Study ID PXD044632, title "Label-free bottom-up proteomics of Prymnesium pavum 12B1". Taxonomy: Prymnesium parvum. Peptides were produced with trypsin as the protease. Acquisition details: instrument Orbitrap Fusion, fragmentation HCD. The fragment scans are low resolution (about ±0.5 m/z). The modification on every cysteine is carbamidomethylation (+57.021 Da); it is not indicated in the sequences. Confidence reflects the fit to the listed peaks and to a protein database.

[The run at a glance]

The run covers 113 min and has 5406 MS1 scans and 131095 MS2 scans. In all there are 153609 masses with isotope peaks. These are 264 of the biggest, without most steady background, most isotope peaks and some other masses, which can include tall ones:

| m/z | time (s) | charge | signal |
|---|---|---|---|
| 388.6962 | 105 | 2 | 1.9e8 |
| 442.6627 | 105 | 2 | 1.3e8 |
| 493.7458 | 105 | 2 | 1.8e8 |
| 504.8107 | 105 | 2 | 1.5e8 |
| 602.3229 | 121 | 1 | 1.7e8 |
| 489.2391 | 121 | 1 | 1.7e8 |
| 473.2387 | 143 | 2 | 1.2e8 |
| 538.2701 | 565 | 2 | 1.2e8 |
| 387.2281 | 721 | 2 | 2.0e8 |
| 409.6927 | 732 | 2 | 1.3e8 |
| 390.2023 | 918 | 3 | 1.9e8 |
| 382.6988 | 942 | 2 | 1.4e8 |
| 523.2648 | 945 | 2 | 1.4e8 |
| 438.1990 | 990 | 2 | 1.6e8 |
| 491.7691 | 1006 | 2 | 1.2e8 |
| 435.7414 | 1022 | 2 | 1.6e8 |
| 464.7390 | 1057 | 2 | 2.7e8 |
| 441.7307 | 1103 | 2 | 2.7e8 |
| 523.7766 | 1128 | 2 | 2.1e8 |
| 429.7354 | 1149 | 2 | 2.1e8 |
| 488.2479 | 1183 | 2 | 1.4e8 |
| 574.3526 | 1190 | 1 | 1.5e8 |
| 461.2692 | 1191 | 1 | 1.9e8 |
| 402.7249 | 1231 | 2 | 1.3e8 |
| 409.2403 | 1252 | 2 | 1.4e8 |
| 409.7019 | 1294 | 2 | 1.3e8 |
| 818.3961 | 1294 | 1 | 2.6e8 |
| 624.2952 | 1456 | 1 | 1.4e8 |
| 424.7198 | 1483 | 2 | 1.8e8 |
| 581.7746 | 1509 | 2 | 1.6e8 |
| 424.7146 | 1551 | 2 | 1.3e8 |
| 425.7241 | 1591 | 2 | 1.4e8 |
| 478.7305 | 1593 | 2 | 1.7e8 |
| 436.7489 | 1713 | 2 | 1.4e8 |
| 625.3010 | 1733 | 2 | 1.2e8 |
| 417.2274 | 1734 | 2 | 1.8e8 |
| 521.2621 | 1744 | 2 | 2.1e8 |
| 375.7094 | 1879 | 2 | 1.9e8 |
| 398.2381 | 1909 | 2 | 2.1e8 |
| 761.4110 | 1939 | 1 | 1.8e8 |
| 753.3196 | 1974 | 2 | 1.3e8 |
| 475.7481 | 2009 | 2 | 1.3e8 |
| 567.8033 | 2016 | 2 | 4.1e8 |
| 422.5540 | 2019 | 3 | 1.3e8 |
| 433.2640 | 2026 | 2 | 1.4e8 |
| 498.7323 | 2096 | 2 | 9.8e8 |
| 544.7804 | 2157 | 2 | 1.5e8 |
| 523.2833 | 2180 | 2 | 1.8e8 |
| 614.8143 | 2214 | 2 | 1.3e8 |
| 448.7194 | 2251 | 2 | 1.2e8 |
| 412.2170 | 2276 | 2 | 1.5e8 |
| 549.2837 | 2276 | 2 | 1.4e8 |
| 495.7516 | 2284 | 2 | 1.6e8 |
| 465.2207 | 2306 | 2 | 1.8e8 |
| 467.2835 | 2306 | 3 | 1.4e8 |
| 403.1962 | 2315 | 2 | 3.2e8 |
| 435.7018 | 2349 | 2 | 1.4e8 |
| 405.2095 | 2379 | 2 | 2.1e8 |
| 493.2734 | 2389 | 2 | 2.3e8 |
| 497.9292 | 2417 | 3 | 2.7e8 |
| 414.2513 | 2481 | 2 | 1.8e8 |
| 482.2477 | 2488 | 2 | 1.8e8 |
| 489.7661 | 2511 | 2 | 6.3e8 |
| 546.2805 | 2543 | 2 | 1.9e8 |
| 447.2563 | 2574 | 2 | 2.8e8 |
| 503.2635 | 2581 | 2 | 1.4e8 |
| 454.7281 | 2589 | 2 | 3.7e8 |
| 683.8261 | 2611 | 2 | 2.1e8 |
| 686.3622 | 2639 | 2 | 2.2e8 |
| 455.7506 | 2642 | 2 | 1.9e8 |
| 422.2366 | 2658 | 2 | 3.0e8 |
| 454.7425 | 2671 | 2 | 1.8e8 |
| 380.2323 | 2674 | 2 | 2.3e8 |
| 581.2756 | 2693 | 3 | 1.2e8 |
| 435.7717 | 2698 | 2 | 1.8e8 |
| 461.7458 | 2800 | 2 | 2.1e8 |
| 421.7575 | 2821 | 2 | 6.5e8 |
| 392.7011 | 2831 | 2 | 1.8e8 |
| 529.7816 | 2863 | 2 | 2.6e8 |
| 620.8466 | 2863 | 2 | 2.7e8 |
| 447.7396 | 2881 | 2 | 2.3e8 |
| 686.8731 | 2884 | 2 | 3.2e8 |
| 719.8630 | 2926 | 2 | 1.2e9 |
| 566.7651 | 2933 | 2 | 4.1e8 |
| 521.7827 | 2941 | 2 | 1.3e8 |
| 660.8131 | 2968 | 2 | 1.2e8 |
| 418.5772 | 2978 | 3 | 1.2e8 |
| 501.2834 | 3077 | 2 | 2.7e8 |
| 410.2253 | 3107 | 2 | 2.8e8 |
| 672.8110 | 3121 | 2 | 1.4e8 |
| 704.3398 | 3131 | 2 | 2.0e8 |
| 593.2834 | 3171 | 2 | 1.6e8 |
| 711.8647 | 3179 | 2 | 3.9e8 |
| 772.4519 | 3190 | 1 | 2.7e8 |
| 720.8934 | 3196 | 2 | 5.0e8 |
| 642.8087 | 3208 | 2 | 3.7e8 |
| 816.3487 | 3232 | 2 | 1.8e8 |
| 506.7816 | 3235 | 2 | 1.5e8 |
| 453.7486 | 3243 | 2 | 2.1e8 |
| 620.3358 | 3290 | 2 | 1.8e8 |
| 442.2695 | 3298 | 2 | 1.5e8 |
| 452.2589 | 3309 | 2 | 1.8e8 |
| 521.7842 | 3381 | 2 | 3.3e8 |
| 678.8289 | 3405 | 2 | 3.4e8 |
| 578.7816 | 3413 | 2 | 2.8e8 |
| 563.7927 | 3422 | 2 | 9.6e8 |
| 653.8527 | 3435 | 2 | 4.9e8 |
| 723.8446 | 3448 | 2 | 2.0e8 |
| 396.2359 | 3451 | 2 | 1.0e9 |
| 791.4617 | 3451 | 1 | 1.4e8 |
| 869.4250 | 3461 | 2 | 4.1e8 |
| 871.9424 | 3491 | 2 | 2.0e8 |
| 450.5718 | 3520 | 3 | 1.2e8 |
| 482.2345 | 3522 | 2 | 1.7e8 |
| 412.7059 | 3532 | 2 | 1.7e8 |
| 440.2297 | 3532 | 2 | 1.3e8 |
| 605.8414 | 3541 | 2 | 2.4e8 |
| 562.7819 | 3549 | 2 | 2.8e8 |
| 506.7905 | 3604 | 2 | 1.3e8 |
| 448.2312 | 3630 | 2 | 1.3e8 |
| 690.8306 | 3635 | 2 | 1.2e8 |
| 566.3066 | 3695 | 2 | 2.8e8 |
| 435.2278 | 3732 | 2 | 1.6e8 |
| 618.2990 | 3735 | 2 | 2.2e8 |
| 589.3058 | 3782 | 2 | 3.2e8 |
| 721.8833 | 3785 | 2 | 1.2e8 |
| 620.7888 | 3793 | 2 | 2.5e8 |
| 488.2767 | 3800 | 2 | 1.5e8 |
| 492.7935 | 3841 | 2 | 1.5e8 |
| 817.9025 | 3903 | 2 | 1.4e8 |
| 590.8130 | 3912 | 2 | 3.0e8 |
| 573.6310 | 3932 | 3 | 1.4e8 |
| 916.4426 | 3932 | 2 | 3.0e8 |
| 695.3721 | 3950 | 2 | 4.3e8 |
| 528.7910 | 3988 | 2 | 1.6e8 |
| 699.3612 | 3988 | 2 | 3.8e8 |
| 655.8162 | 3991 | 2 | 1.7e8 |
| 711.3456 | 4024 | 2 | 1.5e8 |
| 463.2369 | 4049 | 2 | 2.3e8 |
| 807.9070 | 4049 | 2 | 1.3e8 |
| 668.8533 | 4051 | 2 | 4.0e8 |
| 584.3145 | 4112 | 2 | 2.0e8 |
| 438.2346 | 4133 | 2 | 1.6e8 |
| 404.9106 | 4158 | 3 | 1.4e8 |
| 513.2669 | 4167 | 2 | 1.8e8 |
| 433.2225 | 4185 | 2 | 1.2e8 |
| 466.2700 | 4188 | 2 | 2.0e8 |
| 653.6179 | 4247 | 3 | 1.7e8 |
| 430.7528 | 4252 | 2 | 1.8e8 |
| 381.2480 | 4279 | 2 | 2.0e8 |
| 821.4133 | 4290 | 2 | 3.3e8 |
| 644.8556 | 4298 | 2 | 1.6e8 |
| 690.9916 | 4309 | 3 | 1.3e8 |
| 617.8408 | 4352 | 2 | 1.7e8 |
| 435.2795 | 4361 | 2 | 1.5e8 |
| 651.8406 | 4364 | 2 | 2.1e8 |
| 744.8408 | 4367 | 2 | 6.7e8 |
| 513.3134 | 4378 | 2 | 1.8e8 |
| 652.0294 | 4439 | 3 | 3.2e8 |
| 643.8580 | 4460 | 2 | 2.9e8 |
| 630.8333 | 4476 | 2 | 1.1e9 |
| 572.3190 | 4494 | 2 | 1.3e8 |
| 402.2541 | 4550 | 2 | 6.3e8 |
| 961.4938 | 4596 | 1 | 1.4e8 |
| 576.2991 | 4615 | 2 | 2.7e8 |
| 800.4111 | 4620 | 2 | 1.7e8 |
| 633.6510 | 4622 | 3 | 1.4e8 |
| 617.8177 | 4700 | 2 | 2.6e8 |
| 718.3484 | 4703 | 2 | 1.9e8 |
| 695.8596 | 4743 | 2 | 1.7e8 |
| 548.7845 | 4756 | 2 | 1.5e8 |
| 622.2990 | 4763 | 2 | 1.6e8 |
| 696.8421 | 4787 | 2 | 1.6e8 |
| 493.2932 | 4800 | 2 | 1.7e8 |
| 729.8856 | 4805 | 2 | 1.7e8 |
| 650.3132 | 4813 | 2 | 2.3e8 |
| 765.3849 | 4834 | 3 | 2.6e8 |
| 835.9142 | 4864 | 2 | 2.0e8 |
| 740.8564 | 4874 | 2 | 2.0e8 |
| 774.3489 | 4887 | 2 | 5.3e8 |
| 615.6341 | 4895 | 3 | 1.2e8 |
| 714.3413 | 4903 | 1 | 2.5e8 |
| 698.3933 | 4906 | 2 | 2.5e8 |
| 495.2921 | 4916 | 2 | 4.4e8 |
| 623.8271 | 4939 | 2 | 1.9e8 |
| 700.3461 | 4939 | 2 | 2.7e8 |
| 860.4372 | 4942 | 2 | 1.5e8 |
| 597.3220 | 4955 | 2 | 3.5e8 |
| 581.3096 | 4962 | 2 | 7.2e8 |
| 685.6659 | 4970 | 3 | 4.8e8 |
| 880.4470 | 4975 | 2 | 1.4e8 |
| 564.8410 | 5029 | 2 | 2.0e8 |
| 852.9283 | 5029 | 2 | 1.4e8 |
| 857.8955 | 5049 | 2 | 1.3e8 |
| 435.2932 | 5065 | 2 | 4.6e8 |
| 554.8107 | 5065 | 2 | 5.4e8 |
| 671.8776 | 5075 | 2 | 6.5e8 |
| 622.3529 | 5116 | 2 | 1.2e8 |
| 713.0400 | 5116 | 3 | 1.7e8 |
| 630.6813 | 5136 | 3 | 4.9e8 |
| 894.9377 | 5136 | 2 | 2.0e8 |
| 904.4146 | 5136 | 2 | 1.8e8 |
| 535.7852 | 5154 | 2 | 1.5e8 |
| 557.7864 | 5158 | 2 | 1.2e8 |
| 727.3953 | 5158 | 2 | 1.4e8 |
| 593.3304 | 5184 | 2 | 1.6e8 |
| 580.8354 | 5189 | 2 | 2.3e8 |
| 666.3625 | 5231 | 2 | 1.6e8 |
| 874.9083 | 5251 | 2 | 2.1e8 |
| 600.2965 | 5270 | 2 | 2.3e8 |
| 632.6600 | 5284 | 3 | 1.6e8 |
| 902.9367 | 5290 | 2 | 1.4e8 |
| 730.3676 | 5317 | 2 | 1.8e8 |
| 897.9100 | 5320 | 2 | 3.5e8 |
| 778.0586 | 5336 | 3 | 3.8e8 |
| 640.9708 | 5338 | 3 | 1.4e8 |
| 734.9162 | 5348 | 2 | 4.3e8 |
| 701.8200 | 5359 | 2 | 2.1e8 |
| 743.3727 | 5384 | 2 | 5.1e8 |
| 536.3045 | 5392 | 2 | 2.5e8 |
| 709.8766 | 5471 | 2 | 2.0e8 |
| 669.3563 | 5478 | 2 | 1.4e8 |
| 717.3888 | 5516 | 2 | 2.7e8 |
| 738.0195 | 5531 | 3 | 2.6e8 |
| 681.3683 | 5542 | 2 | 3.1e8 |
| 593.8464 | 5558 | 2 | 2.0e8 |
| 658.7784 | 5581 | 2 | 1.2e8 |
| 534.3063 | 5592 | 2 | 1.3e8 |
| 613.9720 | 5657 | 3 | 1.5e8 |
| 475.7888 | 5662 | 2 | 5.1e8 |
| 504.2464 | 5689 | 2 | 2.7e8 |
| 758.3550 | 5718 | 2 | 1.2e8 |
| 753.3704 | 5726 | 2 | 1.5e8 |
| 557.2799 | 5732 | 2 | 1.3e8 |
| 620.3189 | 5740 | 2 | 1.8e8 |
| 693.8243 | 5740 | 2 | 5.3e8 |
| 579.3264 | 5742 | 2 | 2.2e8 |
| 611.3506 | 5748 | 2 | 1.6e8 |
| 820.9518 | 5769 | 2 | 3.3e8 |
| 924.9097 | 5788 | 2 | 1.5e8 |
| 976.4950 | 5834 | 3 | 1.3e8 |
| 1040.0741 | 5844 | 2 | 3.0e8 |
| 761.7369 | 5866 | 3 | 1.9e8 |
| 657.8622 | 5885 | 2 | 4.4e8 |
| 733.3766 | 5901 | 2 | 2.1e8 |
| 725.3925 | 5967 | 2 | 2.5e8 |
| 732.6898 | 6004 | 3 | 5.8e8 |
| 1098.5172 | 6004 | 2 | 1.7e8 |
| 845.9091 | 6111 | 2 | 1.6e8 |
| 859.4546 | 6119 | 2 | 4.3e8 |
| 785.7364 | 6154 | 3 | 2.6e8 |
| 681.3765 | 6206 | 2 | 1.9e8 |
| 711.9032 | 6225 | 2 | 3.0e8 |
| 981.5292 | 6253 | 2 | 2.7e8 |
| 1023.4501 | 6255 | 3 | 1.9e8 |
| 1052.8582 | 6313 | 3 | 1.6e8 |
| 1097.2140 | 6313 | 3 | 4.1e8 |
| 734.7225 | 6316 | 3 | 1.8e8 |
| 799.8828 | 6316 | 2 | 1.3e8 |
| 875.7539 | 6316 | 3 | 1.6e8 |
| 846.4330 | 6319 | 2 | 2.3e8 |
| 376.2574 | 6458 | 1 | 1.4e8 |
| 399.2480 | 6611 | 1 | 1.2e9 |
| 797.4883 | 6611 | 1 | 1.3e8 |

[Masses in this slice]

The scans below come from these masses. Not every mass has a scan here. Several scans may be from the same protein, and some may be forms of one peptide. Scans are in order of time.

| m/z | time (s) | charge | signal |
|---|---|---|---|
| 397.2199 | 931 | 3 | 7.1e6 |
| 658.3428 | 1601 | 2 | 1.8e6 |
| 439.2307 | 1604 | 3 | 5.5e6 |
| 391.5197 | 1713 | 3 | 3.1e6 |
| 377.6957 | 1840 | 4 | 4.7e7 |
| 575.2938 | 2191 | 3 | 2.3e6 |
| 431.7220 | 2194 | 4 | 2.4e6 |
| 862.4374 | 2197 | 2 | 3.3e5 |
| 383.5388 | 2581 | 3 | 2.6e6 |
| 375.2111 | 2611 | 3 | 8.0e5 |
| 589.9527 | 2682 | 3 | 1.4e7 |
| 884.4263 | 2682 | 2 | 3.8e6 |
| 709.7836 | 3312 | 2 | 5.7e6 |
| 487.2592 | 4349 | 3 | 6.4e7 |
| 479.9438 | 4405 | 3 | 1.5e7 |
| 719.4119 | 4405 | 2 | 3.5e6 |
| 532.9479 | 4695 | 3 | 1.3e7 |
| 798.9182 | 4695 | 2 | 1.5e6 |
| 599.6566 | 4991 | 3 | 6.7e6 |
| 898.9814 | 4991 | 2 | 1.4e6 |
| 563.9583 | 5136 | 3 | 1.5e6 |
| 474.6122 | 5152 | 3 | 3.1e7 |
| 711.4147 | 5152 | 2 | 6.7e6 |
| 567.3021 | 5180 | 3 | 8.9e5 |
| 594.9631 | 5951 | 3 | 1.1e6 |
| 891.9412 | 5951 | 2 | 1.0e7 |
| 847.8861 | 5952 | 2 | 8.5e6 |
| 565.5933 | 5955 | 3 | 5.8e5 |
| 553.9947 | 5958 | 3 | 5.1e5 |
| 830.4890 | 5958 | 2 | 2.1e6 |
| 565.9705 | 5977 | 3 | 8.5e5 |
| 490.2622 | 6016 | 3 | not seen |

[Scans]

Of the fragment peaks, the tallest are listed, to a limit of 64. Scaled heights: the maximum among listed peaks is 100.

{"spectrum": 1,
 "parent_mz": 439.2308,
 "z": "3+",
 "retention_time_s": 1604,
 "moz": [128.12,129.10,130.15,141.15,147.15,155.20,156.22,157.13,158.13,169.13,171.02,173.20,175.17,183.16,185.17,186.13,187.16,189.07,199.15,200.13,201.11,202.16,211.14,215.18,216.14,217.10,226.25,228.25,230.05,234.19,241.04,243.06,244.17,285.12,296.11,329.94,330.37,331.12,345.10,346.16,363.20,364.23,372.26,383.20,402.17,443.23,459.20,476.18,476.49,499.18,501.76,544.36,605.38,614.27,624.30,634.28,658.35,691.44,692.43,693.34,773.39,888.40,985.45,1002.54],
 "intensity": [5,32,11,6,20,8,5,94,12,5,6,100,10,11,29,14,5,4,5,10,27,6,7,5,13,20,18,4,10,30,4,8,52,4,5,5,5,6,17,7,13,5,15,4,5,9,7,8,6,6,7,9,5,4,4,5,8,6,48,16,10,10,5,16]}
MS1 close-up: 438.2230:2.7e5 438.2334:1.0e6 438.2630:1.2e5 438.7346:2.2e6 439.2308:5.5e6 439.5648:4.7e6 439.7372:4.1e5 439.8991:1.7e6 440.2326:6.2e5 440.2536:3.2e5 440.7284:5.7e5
Peak labels: [(129.10, "y(1)-H2O"), (147.15, "y(1)"), (173.20, "a(2)"), (183.16, "b(2)-H2O"), (201.11, "b(2)"), (226.25, "y(2)-H2O"), (244.17, "y(2)"), (372.26, "y(3)"), (443.23, "y(4)"), (501.76, "y(9)^2"), (544.36, "y(5)"), (658.35, "y(6) or b(6)"), (773.39, "y(7)"), (888.40, "y(8)"), (985.45, "y(9)-NH3"), (1002.54, "y(9)")]
Potential peptides:
#1 ISLNDDNTAKPK (confident, 99%)

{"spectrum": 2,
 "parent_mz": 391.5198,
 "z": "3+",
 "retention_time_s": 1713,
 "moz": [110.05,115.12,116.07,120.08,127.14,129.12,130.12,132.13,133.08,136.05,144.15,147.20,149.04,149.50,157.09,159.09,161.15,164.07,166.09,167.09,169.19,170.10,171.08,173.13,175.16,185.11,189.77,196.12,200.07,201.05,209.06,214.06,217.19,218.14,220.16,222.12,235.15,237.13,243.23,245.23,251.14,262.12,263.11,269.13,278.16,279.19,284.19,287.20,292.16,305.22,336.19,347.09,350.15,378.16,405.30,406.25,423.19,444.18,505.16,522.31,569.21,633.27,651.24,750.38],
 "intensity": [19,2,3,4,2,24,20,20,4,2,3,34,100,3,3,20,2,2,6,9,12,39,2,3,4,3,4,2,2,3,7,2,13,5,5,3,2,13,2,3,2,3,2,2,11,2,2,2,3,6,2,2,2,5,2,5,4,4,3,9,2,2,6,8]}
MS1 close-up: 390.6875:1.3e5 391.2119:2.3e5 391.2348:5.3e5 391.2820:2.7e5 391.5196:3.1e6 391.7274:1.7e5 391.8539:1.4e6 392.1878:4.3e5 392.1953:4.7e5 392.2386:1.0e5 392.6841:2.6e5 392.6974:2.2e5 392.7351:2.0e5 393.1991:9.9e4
Peak labels: [(110.05, "Imm-H"), (129.12, "y(1)-H2O"), (147.20, "y(1)"), (159.09, "Imm-W"), (305.22, "y(3)"), (423.19, "b(3)"), (522.31, "y(5) or b(4)"), (750.38, "y(7)")]
Potential peptides:
#1 WVHVEGCSAK (confident, 99%)

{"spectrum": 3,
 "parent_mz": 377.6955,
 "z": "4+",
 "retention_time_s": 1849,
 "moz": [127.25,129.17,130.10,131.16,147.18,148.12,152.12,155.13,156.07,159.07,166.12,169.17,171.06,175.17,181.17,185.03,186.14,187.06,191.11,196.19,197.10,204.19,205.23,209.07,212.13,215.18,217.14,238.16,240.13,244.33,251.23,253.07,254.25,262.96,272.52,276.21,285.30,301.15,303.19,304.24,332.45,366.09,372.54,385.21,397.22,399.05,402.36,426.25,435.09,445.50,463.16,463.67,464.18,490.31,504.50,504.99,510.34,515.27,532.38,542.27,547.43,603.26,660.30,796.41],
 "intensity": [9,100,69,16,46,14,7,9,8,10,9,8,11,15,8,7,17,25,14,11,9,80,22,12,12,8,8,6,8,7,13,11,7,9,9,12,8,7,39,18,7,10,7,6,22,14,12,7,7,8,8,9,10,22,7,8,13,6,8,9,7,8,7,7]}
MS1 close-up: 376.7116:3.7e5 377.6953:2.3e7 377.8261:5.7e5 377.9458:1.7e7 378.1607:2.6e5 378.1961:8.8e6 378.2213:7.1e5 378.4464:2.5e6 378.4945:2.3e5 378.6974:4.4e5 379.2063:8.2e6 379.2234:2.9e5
Peak labels: -
Potential peptides: no reliable match

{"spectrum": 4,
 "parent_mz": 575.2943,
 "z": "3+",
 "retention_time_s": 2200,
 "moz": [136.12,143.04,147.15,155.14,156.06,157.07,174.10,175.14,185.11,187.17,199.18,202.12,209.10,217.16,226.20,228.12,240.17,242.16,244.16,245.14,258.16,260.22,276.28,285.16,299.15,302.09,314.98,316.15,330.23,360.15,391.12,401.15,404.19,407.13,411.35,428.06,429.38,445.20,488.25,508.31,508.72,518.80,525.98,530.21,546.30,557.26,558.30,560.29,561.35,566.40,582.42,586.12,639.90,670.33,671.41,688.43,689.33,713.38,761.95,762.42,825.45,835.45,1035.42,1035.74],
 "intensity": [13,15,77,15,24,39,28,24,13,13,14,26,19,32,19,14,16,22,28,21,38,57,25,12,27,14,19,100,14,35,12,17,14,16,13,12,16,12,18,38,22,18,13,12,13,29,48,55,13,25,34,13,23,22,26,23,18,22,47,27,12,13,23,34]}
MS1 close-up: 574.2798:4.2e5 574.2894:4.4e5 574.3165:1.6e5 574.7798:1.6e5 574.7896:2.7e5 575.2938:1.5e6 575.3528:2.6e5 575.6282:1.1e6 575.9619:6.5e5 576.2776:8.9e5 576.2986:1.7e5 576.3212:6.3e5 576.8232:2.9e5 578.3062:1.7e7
Peak labels: [(147.15, "y(1)"), (174.10, "a(3)"), (202.12, "b(3)"), (258.16, "y(2)-H2O"), (276.28, "y(2)"), (299.15, "b(4)"), (404.19, "y(3)"), (508.31, "y(13)^3"), (560.29, "y(5)"), (582.42, "y(10)^2"), (639.90, "y(11)^2"), (671.41, "y(6)-NH3 or b(7)-H2O"), (688.43, "y(6)"), (713.38, "y(12)^2"), (761.95, "y(13)^2"), (825.45, "y(7)"), (1035.74, "y(9)")]
Potential peptides:
#1 GGSPFDKPIHQGVQEK (confident, 99%)

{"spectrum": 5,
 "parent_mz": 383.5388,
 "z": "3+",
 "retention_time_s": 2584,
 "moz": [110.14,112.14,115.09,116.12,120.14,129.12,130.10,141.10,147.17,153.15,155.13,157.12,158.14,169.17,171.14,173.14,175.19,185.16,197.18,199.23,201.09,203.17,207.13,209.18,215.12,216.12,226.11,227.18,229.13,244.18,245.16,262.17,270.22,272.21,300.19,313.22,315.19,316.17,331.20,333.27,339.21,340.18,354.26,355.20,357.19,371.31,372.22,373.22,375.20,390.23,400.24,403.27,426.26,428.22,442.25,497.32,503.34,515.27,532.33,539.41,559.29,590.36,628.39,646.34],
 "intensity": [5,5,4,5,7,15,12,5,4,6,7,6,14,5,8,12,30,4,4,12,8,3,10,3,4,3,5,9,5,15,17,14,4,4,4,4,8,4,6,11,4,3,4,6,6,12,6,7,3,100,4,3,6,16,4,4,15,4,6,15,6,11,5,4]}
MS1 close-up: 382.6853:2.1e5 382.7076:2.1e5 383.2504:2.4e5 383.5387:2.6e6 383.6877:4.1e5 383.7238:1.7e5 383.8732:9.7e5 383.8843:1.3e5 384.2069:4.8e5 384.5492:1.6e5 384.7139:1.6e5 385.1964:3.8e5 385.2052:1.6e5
Peak labels: [(157.12, "y(1)-H2O"), (158.14, "y(1)-NH3"), (175.19, "y(1)"), (226.11, "b(2)-H2O"), (227.18, "b(2)-NH3"), (244.18, "b(2)"), (245.16, "y(2)-NH3"), (262.17, "y(2)"), (333.27, "y(3)"), (339.21, "b(3)-H2O"), (357.19, "b(3)"), (371.31, "b(7)-H2O^2"), (373.22, "y(4)-NH3"), (390.23, "y(4)"), (428.22, "b(4)"), (503.34, "y(5)"), (559.29, "b(5)"), (590.36, "y(6)"), (646.34, "b(6)")]
Potential peptides:
#1 KDLAMSLGASR (confident, 99%)

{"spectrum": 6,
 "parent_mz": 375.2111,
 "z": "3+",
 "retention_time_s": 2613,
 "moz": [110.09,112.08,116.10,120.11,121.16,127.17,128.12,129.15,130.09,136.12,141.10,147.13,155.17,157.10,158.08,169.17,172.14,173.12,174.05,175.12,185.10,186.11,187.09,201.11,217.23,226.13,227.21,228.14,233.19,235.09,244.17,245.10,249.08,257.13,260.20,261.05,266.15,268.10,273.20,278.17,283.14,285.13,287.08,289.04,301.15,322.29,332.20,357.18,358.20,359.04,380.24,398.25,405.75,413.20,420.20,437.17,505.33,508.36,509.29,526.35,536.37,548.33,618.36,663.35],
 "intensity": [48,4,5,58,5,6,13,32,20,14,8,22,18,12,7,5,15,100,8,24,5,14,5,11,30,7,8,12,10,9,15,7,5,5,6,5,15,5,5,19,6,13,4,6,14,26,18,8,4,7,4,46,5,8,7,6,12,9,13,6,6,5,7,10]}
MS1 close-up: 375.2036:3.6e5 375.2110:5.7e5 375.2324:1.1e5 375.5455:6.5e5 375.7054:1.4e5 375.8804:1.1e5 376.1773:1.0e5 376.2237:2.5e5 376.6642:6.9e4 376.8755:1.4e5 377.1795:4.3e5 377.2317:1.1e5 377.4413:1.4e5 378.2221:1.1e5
Peak labels: [(110.09, "Imm-H"), (120.11, "Imm-F"), (129.15, "y(1)-H2O"), (147.13, "y(1)"), (173.12, "a(2)"), (201.11, "b(2)"), (226.13, "y(2)-H2O"), (227.21, "y(2)-NH3"), (244.17, "y(2)"), (283.14, "y(3)-H2O"), (301.15, "y(3)"), (332.20, "y(6)^2"), (380.24, "y(4)-H2O"), (398.25, "y(4)"), (405.75, "y(7)^2"), (526.35, "y(5)"), (663.35, "y(6)")]
Potential peptides:
#1 SILFHQPGPK (confident, 99%)

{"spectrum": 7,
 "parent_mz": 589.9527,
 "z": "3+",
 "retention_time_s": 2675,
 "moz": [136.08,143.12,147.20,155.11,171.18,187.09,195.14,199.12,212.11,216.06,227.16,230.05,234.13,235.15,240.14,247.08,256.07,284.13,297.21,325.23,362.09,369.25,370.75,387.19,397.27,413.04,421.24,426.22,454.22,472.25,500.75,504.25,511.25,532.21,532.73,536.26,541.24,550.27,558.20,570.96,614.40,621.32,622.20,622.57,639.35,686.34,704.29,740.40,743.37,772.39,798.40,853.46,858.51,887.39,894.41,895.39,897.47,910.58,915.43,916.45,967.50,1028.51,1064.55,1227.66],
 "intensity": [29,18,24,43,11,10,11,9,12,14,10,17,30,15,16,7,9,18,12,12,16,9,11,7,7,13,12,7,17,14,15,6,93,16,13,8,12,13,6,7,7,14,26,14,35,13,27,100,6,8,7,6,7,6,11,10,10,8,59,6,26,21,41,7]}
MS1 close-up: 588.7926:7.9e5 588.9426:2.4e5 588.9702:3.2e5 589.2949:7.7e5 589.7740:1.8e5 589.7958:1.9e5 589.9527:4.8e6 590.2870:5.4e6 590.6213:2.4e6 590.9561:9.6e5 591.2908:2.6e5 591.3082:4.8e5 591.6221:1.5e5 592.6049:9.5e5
Peak labels: [(136.08, "Imm-Y"), (147.20, "y(1)"), (155.11, "b(2)"), (199.12, "y(3)^2"), (216.06, "y(2)-H2O"), (234.13, "y(2)"), (256.07, "a(3) or y(5)^2"), (284.13, "b(3)"), (370.75, "y(7)^2"), (397.27, "y(3)"), (413.04, "b(4)"), (454.22, "y(4)"), (511.25, "y(5)"), (541.24, "b(5)"), (570.96, "y(16)^3"), (614.40, "y(12)^2"), (621.32, "y(6)-H2O"), (639.35, "y(6)"), (686.34, "b(6)-H2O or b(14)^2"), (704.29, "b(6)"), (740.40, "y(7)"), (798.40, "y(15)-H2O^2"), (853.46, "y(8)"), (858.51, "b(8)"), (887.39, "a(9)"), (897.47, "b(9)-H2O"), (910.58, "y(9)"), (915.43, "b(9)"), (916.45, "b(9) iso1"), (967.50, "y(10)"), (1028.51, "b(10)"), (1064.55, "y(11)"), (1227.66, "y(12)")]
Potential peptides:
#1 GPEEKYPGGITQGGYSK (confident, 99%)

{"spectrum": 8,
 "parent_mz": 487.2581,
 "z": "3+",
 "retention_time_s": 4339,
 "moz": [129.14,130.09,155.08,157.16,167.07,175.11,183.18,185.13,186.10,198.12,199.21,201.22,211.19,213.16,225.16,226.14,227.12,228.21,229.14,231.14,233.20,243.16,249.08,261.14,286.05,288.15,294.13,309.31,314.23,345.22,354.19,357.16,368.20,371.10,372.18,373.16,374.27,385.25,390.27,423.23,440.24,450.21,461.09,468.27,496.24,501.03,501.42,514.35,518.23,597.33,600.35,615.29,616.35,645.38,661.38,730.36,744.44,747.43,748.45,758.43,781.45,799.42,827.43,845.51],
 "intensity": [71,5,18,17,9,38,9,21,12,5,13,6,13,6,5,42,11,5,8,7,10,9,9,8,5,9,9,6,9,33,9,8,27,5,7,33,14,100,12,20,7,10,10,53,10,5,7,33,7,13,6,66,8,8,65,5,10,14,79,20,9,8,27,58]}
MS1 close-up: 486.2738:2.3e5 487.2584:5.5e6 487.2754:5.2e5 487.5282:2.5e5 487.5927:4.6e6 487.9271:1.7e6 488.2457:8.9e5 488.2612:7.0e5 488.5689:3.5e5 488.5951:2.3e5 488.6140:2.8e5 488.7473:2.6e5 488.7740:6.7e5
Peak labels: [(157.16, "y(1)-H2O"), (175.11, "y(1)"), (199.21, "b(5)^2"), (225.16, "b(3)-H2O"), (226.14, "b(3)-NH3"), (243.16, "b(3)"), (288.15, "y(2)"), (357.16, "b(8)^2"), (368.20, "y(3)-NH3"), (385.25, "y(3)"), (423.23, "y(7)^2"), (440.24, "a(6)"), (450.21, "b(6)-H2O"), (468.27, "b(6)"), (514.35, "y(4)"), (597.33, "b(7)-H2O"), (600.35, "y(11)-H2O^2"), (615.29, "b(7)"), (616.35, "b(7) iso1"), (661.38, "y(5)"), (730.36, "y(6)-H2O"), (748.45, "y(6)"), (781.45, "b(9)-H2O"), (799.42, "b(9)"), (827.43, "y(7)-H2O"), (845.51, "y(7)")]
Potential peptides:
#1 GGKPGAFPSFEPIR (confident, 99%)

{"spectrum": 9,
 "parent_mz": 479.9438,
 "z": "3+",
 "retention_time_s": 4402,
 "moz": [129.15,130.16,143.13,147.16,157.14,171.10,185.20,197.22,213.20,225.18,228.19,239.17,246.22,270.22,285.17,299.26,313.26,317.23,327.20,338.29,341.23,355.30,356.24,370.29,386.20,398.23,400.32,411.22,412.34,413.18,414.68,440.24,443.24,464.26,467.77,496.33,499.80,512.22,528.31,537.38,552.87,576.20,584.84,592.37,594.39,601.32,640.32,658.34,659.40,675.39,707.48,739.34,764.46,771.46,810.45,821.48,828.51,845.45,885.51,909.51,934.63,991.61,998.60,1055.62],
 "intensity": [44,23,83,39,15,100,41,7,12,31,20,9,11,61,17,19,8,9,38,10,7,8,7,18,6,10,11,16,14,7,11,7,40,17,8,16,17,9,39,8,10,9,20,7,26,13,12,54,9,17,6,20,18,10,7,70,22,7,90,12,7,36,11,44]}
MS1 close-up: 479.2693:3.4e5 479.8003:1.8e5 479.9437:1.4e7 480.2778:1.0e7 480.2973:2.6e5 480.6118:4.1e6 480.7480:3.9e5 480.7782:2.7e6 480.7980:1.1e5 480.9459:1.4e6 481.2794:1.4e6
Peak labels: [(129.15, "y(1)-H2O"), (143.13, "a(2)"), (147.16, "y(1)"), (171.10, "b(2)"), (228.19, "y(2)-H2O"), (246.22, "y(2)"), (270.22, "b(3)"), (299.26, "y(3)-H2O"), (317.23, "y(3)"), (355.30, "a(4)"), (386.20, "y(7)^2"), (414.68, "y(8)^2"), (440.24, "b(5)"), (443.24, "y(9)^2"), (464.26, "y(4)"), (499.80, "y(10)^2"), (528.31, "y(11)^2"), (584.84, "y(12)^2"), (592.37, "b(7)-H2O"), (601.32, "y(5)"), (640.32, "y(6)-H2O"), (658.34, "y(6)"), (659.40, "y(6) iso1"), (771.46, "y(7)"), (828.51, "y(8)"), (885.51, "y(9)"), (998.60, "y(10)"), (1055.62, "y(11)")]
Potential peptides:
#1 IGVIGLGGLGHM[+15.9949]AVK (confident, 99%)

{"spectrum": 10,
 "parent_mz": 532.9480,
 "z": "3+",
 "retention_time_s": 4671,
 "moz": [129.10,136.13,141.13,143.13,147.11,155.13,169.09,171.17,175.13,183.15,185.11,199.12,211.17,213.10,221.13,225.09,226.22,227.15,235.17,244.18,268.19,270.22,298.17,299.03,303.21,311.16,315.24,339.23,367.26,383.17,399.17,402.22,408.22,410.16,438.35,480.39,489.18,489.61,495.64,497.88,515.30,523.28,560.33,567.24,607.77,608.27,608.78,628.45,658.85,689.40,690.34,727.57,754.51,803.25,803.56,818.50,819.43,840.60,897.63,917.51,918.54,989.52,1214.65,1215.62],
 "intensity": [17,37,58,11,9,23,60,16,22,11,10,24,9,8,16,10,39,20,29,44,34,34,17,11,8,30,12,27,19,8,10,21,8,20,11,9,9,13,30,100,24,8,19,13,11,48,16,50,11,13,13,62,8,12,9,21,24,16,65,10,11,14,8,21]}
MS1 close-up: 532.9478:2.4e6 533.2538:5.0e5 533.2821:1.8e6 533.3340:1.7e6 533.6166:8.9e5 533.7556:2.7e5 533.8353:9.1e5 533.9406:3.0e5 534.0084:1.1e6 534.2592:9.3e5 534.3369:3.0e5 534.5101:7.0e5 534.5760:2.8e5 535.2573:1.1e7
Peak labels: [(175.13, "y(1)"), (183.15, "a(2)"), (211.17, "b(2)"), (303.21, "y(2)"), (383.17, "b(4)"), (480.39, "b(5)"), (489.18, "y(3)"), (495.64, "y(13)^3"), (560.33, "y(4)"), (608.27, "y(10)^2"), (689.40, "y(5)"), (818.50, "y(6)"), (917.51, "y(7)"), (1214.65, "y(10)")]
Potential peptides:
#1 IPATPEAVEEAWKR (probable, 90%)

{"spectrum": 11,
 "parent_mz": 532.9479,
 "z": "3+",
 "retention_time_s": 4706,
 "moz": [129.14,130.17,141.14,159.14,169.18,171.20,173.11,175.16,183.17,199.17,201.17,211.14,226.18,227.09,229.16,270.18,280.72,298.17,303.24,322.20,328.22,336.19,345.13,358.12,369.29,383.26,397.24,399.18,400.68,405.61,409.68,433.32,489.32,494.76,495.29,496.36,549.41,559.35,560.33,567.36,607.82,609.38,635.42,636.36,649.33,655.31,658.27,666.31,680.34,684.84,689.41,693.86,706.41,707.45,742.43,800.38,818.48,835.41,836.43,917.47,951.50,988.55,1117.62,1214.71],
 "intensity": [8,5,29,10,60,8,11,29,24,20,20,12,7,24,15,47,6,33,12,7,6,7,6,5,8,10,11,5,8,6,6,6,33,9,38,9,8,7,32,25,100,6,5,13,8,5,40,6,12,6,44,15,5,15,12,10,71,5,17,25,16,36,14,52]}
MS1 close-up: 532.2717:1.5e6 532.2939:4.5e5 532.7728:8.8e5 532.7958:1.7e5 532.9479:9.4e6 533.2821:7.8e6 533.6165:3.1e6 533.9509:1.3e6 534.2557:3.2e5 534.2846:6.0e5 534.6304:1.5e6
The same precursor as scan 10. Recurring here: that scan's y(2), y(3), y(4), y(5), y(6), y(7), y(10) and y(10)^2.
Peak labels: [(159.14, "Imm-W"), (175.16, "y(1)"), (183.17, "a(2)"), (211.14, "b(2)"), (280.72, "y(4)^2"), (303.24, "y(2)"), (345.13, "y(5)^2"), (383.26, "b(4)"), (405.61, "y(10)^3"), (409.68, "y(6)^2"), (489.32, "y(3)"), (494.76, "y(8)^2"), (559.35, "y(9)^2"), (560.33, "y(4)"), (607.82, "y(10)^2"), (609.38, "b(6)"), (649.33, "y(11)-H2O^2"), (658.27, "y(11)^2"), (680.34, "b(7)"), (684.84, "y(12)-H2O^2"), (689.41, "y(5)"), (693.86, "y(12)^2"), (742.43, "y(13)^2"), (800.38, "y(6)-H2O"), (818.48, "y(6)"), (917.47, "y(7)"), (988.55, "y(8)"), (1117.62, "y(9)"), (1214.71, "y(10)")]
Potential peptides:
#1 IPATPEAVEEAWKR (confident, 99%)

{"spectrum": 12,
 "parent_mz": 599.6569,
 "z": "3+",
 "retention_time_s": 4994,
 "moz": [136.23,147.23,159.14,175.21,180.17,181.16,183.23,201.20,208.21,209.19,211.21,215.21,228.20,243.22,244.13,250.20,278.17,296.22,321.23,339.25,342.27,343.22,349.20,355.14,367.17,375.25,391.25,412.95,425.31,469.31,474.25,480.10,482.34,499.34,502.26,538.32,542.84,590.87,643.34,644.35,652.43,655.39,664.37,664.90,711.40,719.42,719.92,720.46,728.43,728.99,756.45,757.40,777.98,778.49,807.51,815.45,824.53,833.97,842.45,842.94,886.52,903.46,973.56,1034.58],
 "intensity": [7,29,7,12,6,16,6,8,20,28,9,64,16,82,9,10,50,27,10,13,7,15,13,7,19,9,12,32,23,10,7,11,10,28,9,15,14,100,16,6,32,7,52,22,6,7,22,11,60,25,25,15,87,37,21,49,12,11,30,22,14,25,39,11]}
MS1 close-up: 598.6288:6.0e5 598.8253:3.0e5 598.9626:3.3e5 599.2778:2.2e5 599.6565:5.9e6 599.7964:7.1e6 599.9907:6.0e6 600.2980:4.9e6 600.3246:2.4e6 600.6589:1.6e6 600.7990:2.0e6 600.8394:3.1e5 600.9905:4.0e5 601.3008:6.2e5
Peak labels: [(175.21, "y(1)"), (215.21, "a(2)"), (228.20, "y(2)-H2O"), (243.22, "b(2)"), (250.20, "y(4)^2"), (342.27, "b(3)"), (343.22, "y(3)"), (412.95, "y(7)^2"), (469.31, "y(8)^2"), (482.34, "y(4)-NH3"), (499.34, "y(4)"), (542.84, "y(9)^2"), (655.39, "y(11)-H2O^2"), (664.37, "y(11)^2"), (777.98, "y(13)^2"), (824.53, "y(7)"), (842.45, "y(14)^2"), (973.56, "b(8)")]
Potential peptides:
#1 IEVQENFLPLDRPAR (confident, 99%)

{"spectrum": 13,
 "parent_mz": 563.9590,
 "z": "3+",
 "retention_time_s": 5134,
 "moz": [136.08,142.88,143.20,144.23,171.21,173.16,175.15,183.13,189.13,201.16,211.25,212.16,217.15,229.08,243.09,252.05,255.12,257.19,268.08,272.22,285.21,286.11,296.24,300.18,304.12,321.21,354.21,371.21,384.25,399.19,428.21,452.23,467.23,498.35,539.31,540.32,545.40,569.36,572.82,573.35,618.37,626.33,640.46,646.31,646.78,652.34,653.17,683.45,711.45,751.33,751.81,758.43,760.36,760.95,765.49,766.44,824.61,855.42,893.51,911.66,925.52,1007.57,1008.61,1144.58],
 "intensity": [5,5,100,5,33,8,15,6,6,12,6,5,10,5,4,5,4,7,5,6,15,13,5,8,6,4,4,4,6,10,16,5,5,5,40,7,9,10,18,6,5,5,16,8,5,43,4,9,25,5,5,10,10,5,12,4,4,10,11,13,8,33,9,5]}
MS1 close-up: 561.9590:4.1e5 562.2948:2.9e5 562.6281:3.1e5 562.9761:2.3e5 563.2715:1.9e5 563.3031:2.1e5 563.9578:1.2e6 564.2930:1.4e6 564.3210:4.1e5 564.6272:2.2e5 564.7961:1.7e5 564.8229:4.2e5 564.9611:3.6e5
Peak labels: [(136.08, "Imm-Y"), (143.20, "a(2)"), (171.21, "b(2)"), (175.15, "y(1)"), (272.22, "a(3)"), (300.18, "b(3)"), (321.21, "y(2)-NH3"), (399.19, "b(4) or b(7)^2"), (452.23, "y(3)"), (539.31, "y(4)"), (540.32, "y(4) iso1"), (572.82, "y(9)^2"), (646.31, "y(10)^2"), (652.34, "y(5)"), (653.17, "y(5) iso1"), (683.45, "b(6)"), (758.43, "b(13)^2"), (760.36, "y(12)^2"), (765.49, "y(6)"), (766.44, "y(6) iso1"), (893.51, "y(7)"), (925.52, "b(8)"), (1007.57, "y(8)"), (1008.61, "y(8) iso1"), (1144.58, "y(9)")]
Potential peptides:
#1 GLEVFHNQLLSNYR (confident, 99%)

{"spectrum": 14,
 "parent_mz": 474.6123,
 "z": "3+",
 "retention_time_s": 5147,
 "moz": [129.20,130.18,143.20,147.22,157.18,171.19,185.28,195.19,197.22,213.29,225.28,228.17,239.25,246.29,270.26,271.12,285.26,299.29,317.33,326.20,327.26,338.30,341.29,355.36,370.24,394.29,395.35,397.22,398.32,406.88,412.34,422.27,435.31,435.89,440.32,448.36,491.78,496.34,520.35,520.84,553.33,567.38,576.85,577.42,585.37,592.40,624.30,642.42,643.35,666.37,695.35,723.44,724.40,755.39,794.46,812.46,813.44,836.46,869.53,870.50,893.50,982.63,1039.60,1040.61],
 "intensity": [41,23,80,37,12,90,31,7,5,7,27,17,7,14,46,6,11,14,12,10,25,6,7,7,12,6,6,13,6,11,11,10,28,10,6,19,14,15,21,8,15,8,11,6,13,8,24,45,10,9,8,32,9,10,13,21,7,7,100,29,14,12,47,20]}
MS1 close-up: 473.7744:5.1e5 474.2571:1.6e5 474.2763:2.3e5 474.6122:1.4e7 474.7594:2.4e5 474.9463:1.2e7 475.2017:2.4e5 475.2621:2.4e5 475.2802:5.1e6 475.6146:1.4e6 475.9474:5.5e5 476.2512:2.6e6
Against scan 9, this peptide measures about 15.99 Da lighter. Recurring here: scan 9's b(2), b(3), b(5), y(1), y(2) and y(3). Moved by the same mass: scan 9's y(4) to 448.36, y(5) to 585.37, y(6) to 642.42, y(7) to 755.39, y(8) to 812.46.
Peak labels: [(129.20, "y(1)-H2O"), (143.20, "a(2)"), (147.22, "y(1)"), (171.19, "b(2)"), (228.17, "y(2)-H2O"), (246.29, "y(2)"), (270.26, "b(3)"), (299.29, "y(3)-H2O"), (317.33, "y(3)"), (355.36, "a(4)"), (406.88, "y(8)^2"), (412.34, "a(5)"), (422.27, "b(5)-H2O"), (435.31, "y(9)^2"), (440.32, "b(5)"), (448.36, "y(4)"), (491.78, "y(10)^2"), (520.35, "y(11)^2"), (553.33, "b(12)^2 or b(6)"), (567.38, "y(5)-H2O"), (576.85, "y(12)^2"), (585.37, "y(5)"), (592.40, "b(7)-H2O"), (624.30, "y(6)-H2O"), (642.42, "y(6)"), (643.35, "y(6) iso1"), (755.39, "y(7)"), (812.46, "y(8)"), (813.44, "y(8) iso1"), (869.53, "y(9)"), (870.50, "y(9) iso1"), (982.63, "y(10)"), (1039.60, "y(11)"), (1040.61, "y(11) iso1")]
Potential peptides:
#1 IGVIGLGGLGHMAVK (confident, 99%)

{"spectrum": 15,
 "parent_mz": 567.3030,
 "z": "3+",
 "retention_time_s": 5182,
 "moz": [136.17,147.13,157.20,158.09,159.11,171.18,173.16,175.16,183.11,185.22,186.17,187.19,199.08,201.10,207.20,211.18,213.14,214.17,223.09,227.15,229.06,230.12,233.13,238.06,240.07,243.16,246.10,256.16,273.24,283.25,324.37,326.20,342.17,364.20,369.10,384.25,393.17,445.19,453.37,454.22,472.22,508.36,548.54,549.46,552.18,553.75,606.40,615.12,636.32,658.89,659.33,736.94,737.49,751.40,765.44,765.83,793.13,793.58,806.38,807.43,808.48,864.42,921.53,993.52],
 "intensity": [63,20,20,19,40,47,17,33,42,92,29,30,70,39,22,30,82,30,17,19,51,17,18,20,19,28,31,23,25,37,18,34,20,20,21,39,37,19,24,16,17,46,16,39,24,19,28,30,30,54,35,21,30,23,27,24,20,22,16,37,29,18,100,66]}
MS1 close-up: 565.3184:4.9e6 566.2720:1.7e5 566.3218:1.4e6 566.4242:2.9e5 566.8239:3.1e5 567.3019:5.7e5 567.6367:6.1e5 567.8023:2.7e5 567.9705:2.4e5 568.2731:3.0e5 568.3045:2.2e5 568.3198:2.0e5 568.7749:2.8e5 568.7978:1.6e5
Peak labels: [(157.20, "y(1)-H2O"), (171.18, "a(2)"), (175.16, "y(1)"), (199.08, "b(2)"), (238.06, "b(3)-H2O"), (246.10, "y(2)"), (256.16, "b(3)"), (384.25, "b(4)"), (393.17, "y(3)"), (508.36, "y(4)"), (553.75, "y(9)^2"), (636.32, "y(5)"), (658.89, "y(11)^2"), (751.40, "y(13)^2"), (765.44, "y(6)"), (864.42, "y(7)"), (993.52, "y(8)")]
Potential peptides:
#1 TPGQPLIEVEKDFAR (confident, 99%)

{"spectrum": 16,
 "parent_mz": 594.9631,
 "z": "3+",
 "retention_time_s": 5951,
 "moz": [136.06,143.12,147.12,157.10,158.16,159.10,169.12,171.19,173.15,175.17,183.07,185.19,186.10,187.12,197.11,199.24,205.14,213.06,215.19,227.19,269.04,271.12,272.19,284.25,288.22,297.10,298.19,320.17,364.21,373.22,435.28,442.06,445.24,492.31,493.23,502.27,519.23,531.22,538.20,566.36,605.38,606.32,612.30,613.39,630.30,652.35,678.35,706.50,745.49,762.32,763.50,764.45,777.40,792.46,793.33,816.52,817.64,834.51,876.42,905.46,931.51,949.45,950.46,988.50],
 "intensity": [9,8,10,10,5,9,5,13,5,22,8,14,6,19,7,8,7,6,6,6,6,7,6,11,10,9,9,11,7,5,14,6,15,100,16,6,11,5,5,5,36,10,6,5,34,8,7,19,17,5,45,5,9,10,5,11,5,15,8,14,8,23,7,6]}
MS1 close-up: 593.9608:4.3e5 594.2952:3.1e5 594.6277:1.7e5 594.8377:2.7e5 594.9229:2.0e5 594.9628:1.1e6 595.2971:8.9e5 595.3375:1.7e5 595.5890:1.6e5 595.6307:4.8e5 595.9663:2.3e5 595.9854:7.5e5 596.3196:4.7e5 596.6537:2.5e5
Peak labels: [(157.10, "a(2) or y(1)-H2O"), (175.17, "y(1)"), (185.19, "b(2)"), (288.22, "y(2)"), (298.19, "b(3)"), (435.28, "y(3)"), (445.24, "b(4)"), (492.31, "y(4)"), (493.23, "y(4) iso1"), (502.27, "b(5)"), (605.38, "y(5)"), (606.32, "y(5) iso1"), (612.30, "b(6)-H2O"), (630.30, "b(6)"), (706.50, "y(6)"), (745.49, "y(7)-H2O"), (763.50, "y(7)"), (764.45, "y(7) iso1"), (777.40, "b(7)"), (834.51, "y(8)"), (949.45, "b(9) or y(9)")]
Potential peptides:
#1 SPIM[+15.9949]GQFGDAGTIGFLR (confident, 99%)

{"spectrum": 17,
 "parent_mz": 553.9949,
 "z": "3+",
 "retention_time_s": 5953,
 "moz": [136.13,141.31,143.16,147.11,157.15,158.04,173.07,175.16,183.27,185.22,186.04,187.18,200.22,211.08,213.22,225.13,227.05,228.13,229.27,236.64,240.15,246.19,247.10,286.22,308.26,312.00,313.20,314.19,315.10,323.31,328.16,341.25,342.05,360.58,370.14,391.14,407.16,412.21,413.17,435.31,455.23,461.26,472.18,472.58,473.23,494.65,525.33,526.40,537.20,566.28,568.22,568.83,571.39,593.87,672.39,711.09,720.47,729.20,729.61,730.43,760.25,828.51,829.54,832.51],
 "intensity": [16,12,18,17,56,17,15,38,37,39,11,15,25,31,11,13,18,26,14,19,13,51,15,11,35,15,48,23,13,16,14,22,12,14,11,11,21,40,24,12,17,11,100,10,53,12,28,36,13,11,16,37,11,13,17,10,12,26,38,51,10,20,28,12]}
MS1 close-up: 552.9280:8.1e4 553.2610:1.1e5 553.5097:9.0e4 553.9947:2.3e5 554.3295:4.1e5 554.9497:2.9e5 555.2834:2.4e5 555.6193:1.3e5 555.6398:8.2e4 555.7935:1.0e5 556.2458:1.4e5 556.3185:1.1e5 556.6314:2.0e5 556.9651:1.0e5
Peak labels: [(157.15, "a(2) or y(1)-H2O"), (175.16, "y(1)"), (185.22, "b(2)"), (228.13, "y(2)-H2O"), (236.64, "y(4)^2"), (246.19, "y(2)"), (286.22, "y(5)^2"), (313.20, "b(3)"), (412.21, "b(4)"), (455.23, "y(4)-NH3"), (472.18, "y(4)"), (525.33, "b(5)"), (568.83, "y(11)^2"), (571.39, "y(5)"), (672.39, "y(6)"), (828.51, "y(8)"), (832.51, "b(8)")]
Potential peptides:
#1 ALQVLPPLVGTVPEAR (confident, 99%)

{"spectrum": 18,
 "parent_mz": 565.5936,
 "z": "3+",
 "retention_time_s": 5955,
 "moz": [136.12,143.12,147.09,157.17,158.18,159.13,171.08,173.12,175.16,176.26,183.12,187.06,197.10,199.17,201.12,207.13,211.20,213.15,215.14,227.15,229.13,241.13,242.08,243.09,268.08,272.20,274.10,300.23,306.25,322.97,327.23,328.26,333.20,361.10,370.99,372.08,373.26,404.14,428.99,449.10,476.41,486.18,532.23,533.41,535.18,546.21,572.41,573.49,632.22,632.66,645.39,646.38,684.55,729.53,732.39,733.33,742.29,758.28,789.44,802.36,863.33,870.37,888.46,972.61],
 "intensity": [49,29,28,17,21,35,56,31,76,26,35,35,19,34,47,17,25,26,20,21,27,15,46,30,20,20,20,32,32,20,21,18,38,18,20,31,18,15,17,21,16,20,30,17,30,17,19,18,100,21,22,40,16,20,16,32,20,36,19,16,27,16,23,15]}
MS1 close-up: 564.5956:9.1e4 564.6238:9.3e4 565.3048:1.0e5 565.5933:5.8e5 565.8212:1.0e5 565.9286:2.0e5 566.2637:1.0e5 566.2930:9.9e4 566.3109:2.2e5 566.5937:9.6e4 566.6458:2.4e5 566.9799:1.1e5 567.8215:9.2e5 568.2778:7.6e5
Peak labels: [(147.09, "y(1)"), (159.13, "Imm-W"), (268.08, "y(5)^2"), (306.25, "a(2)"), (333.20, "y(3)"), (449.10, "b(3)"), (532.23, "b(9)^2"), (535.18, "y(5)"), (546.21, "b(4)"), (632.22, "y(6)"), (733.33, "y(7)"), (863.33, "b(7)")]
Potential peptides:
#1 FWDPLGM[+15.9949]VTPSDGEK (confident, 99%)

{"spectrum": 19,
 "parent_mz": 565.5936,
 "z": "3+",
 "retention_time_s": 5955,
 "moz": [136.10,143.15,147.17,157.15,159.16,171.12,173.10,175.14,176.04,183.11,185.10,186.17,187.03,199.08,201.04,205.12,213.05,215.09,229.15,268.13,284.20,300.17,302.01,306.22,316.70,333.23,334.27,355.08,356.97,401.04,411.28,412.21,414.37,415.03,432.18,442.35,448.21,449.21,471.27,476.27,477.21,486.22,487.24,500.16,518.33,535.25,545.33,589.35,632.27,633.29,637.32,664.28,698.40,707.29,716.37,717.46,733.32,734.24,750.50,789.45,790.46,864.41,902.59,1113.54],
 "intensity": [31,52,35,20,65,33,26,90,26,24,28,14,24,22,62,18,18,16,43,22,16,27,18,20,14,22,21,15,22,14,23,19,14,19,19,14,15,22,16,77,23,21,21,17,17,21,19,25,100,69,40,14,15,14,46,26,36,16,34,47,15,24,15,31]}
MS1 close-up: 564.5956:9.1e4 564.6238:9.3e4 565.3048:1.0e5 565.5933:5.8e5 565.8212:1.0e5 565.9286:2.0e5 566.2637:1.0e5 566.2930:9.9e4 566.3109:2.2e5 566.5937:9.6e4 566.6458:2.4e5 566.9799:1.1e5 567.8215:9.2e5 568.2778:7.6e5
The same precursor as scan 18 and at about the same time. Shared peaks include that scan's b(3), y(1), y(3), y(5), y(5)^2, y(6) and y(7).
Peak labels: [(147.17, "y(1)"), (159.16, "Imm-W"), (268.13, "y(5)^2"), (306.22, "a(2)"), (316.70, "y(6)^2"), (333.23, "y(3)"), (432.18, "b(7)^2"), (448.21, "y(4)"), (449.21, "b(3)"), (535.25, "y(5)"), (632.27, "y(6)"), (698.40, "b(6)-H2O"), (716.37, "b(6)"), (717.46, "b(6) iso1"), (733.32, "y(7)"), (734.24, "y(7) iso1")]
Potential peptides:
#1 FWDPLGM[+15.9949]VTPSDGEK (confident, 99%)

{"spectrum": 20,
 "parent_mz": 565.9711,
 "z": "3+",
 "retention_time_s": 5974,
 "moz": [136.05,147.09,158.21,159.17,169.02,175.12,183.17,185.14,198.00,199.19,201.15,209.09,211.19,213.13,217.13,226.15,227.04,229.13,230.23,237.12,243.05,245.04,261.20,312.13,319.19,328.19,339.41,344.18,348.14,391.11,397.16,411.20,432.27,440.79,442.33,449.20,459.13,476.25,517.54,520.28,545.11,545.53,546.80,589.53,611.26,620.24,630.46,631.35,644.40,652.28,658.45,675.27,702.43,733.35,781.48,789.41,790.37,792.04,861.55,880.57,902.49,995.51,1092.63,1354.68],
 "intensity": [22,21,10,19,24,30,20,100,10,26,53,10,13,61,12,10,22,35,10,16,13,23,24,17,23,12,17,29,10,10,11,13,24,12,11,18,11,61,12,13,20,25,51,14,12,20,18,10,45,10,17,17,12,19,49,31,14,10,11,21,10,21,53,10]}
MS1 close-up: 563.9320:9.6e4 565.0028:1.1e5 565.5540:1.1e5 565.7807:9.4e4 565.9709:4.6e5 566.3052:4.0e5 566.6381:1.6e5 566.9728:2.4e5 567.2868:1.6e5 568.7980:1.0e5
Peak labels: [(175.12, "y(1)"), (185.14, "a(2)"), (213.13, "b(2)"), (229.13, "b(4)^2"), (261.20, "y(7)^3"), (319.19, "y(3)"), (391.11, "y(7)^2"), (432.27, "y(4)"), (440.79, "y(8)^2"), (449.20, "b(8)-H2O^2"), (546.80, "y(10)^2"), (620.24, "y(11)^2"), (644.40, "y(6)"), (733.35, "y(13)-H2O^2"), (781.48, "y(7)"), (792.04, "y(14)^2"), (880.57, "y(8)"), (995.51, "y(9)"), (1092.63, "y(10)"), (1354.68, "y(12)")]
Potential peptides:
#1 IVEDFPDVHVLLGSR (confident, 99%)

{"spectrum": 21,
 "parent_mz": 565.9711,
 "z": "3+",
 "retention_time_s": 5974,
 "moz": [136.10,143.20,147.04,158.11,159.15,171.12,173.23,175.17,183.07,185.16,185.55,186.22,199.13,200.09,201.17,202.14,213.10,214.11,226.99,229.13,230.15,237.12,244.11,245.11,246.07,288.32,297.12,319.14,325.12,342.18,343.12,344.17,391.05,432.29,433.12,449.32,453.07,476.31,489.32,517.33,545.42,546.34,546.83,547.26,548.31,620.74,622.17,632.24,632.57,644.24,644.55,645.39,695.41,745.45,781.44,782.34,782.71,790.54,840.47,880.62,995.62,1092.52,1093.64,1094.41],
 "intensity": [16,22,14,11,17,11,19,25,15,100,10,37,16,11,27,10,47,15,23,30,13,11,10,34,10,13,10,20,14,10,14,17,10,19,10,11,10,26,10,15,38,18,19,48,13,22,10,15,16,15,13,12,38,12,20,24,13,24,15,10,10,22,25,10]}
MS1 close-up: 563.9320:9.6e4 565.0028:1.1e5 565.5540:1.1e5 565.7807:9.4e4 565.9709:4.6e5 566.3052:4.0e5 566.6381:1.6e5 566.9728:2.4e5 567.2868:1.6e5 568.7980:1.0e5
Same precursor as scan 20 and at about the same time. Recurring here: scan 20's y(3), y(4), y(6), y(7), y(8), y(9), y(10) and y(10)^2.
Peak labels: [(158.11, "y(1)-NH3"), (175.17, "y(1)"), (185.16, "a(2)"), (213.10, "b(2)"), (244.11, "y(2)-H2O"), (245.11, "y(2)-NH3"), (319.14, "y(3)"), (342.18, "b(3)"), (432.29, "y(4)"), (449.32, "b(8)-H2O^2"), (545.42, "y(5)"), (546.34, "y(5) iso1"), (547.26, "y(10)^2"), (644.24, "y(6)"), (781.44, "y(7)"), (880.62, "y(8)"), (995.62, "y(9)"), (1092.52, "y(10)")]
Potential peptides:
#1 IVEDFPDVHVLLGSR (confident, 99%)

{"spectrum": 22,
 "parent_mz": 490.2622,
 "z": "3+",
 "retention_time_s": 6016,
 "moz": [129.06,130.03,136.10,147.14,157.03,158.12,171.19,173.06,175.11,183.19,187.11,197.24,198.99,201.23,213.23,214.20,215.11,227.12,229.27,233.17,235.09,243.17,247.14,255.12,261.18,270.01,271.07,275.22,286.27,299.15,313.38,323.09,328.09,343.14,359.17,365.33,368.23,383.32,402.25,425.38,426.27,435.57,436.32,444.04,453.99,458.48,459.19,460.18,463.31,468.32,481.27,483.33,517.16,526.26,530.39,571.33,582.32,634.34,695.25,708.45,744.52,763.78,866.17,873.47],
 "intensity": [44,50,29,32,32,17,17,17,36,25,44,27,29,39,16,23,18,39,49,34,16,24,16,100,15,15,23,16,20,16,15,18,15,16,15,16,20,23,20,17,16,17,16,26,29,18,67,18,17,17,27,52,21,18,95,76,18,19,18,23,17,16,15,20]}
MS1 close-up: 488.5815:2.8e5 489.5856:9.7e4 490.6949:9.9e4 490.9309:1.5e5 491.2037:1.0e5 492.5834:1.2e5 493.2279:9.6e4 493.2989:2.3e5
Peak labels: -
Potential peptides: none found

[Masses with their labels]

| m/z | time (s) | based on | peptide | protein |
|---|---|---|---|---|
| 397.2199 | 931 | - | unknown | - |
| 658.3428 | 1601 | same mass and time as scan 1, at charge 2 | ISLNDDNTAKPK | Eukaryotic translation initiation factor 3 subunit K (A0AB34J9A0) |
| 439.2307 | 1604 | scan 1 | ISLNDDNTAKPK | Eukaryotic translation initiation factor 3 subunit K (A0AB34J9A0) |
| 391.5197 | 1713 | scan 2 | WVHVEGCSAK | ADP-ribosylation factor-like protein 3 (A0AB34JJJ3) |
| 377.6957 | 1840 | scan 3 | unknown | - |
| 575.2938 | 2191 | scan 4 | GGSPFDKPIHQGVQEK | 4-hydroxy-3-methylbut-2-enyl diphosphate reductase (A0AB34JCY7) |
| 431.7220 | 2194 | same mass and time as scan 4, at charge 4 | GGSPFDKPIHQGVQEK | 4-hydroxy-3-methylbut-2-enyl diphosphate reductase (A0AB34JCY7) |
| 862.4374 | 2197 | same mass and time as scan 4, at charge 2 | GGSPFDKPIHQGVQEK | 4-hydroxy-3-methylbut-2-enyl diphosphate reductase (A0AB34JCY7) |
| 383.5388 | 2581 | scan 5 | KDLAMSLGASR | Enoyl reductase (ER) domain-containing protein (A0AB34JWU6) |
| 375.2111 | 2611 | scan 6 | SILFHQPGPK | Cilia-and flagella-associated protein 96 (A0AB34JRN5) |
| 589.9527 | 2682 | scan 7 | GPEEKYPGGITQGGYSK | Enoyl reductase (ER) domain-containing protein (A0AB34JWU6) |
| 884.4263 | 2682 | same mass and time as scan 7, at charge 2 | GPEEKYPGGITQGGYSK | Enoyl reductase (ER) domain-containing protein (A0AB34JWU6) |
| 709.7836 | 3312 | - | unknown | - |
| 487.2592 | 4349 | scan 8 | GGKPGAFPSFEPIR | Chlorophyll a-b binding protein, chloroplastic (A0AB34J772) |
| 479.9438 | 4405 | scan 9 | IGVIGLGGLGHM[+15.9949]AVK | Enoyl reductase (ER) domain-containing protein (A0AB34JWU6) |
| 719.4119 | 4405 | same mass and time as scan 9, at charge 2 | IGVIGLGGLGHM[+15.9949]AVK | Enoyl reductase (ER) domain-containing protein (A0AB34JWU6) |
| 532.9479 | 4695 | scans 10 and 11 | IPATPEAVEEAWKR | Enoyl reductase (ER) domain-containing protein (A0AB34JWU6) |
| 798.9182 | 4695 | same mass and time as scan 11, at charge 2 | IPATPEAVEEAWKR | Enoyl reductase (ER) domain-containing protein (A0AB34JWU6) |
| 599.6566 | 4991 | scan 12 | IEVQENFLPLDRPAR | 4-hydroxy-3-methylbut-2-enyl diphosphate reductase (A0AB34JCY7) |
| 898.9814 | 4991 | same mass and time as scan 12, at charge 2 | IEVQENFLPLDRPAR | 4-hydroxy-3-methylbut-2-enyl diphosphate reductase (A0AB34JCY7) |
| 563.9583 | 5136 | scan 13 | GLEVFHNQLLSNYR | 1,3-beta-glucan synthase (A0AB34J7X6) |
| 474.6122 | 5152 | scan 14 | IGVIGLGGLGHMAVK | Enoyl reductase (ER) domain-containing protein (A0AB34JWU6) |
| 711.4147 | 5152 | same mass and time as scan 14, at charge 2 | IGVIGLGGLGHMAVK | Enoyl reductase (ER) domain-containing protein (A0AB34JWU6) |
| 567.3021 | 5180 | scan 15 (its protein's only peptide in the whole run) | TPGQPLIEVEKDFAR | Calcineurin-like phosphoesterase domain-containing protein (A0AB34K414) (rests on one peptide) |
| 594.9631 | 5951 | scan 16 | SPIM[+15.9949]GQFGDAGTIGFLR | Chlorophyll a-b binding protein, chloroplastic (A0AB34J772) |
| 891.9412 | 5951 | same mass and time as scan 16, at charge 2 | SPIM[+15.9949]GQFGDAGTIGFLR | Chlorophyll a-b binding protein, chloroplastic (A0AB34J772) |
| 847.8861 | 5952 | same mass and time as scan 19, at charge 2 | FWDPLGM[+15.9949]VTPSDGEK | Chlorophyll a-b binding protein, chloroplastic (A0AB34J772) |
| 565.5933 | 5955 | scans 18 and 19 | FWDPLGM[+15.9949]VTPSDGEK | Chlorophyll a-b binding protein, chloroplastic (A0AB34J772) |
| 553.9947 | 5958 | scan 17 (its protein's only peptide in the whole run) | ALQVLPPLVGTVPEAR | Intraflagellar transport protein 56 (A0AB34JSZ3) (rests on one peptide) |
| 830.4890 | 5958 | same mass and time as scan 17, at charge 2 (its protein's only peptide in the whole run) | ALQVLPPLVGTVPEAR | Intraflagellar transport protein 56 (A0AB34JSZ3) (rests on one peptide) |
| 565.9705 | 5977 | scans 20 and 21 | IVEDFPDVHVLLGSR | Protochlorophyllide reductase (A0AB34J667) |
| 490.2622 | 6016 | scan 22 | unknown | - |

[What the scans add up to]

- Scans 4 and 12: 2 peptides of 4-hydroxy-3-methylbut-2-enyl diphosphate reductase (AB1Y20_023060, A0AB34JCY7). These scans cover residues 68-83 and 427-441 of its 476 residues.
- Scans 5, 7, 9, 10, 11 and 14: 4 peptides of Enoyl reductase (ER) domain-containing protein (AB1Y20_020016, A0AB34JWU6). These scans cover residues 122-138, 184-198, 217-227 and 325-338 of its 357 residues.
- Scans 8, 16, 18 and 19: 3 peptides of Chlorophyll a-b binding protein, chloroplastic (AB1Y20_001867, A0AB34J772). These scans cover residues 45-76 and 162-175 of its 279 residues.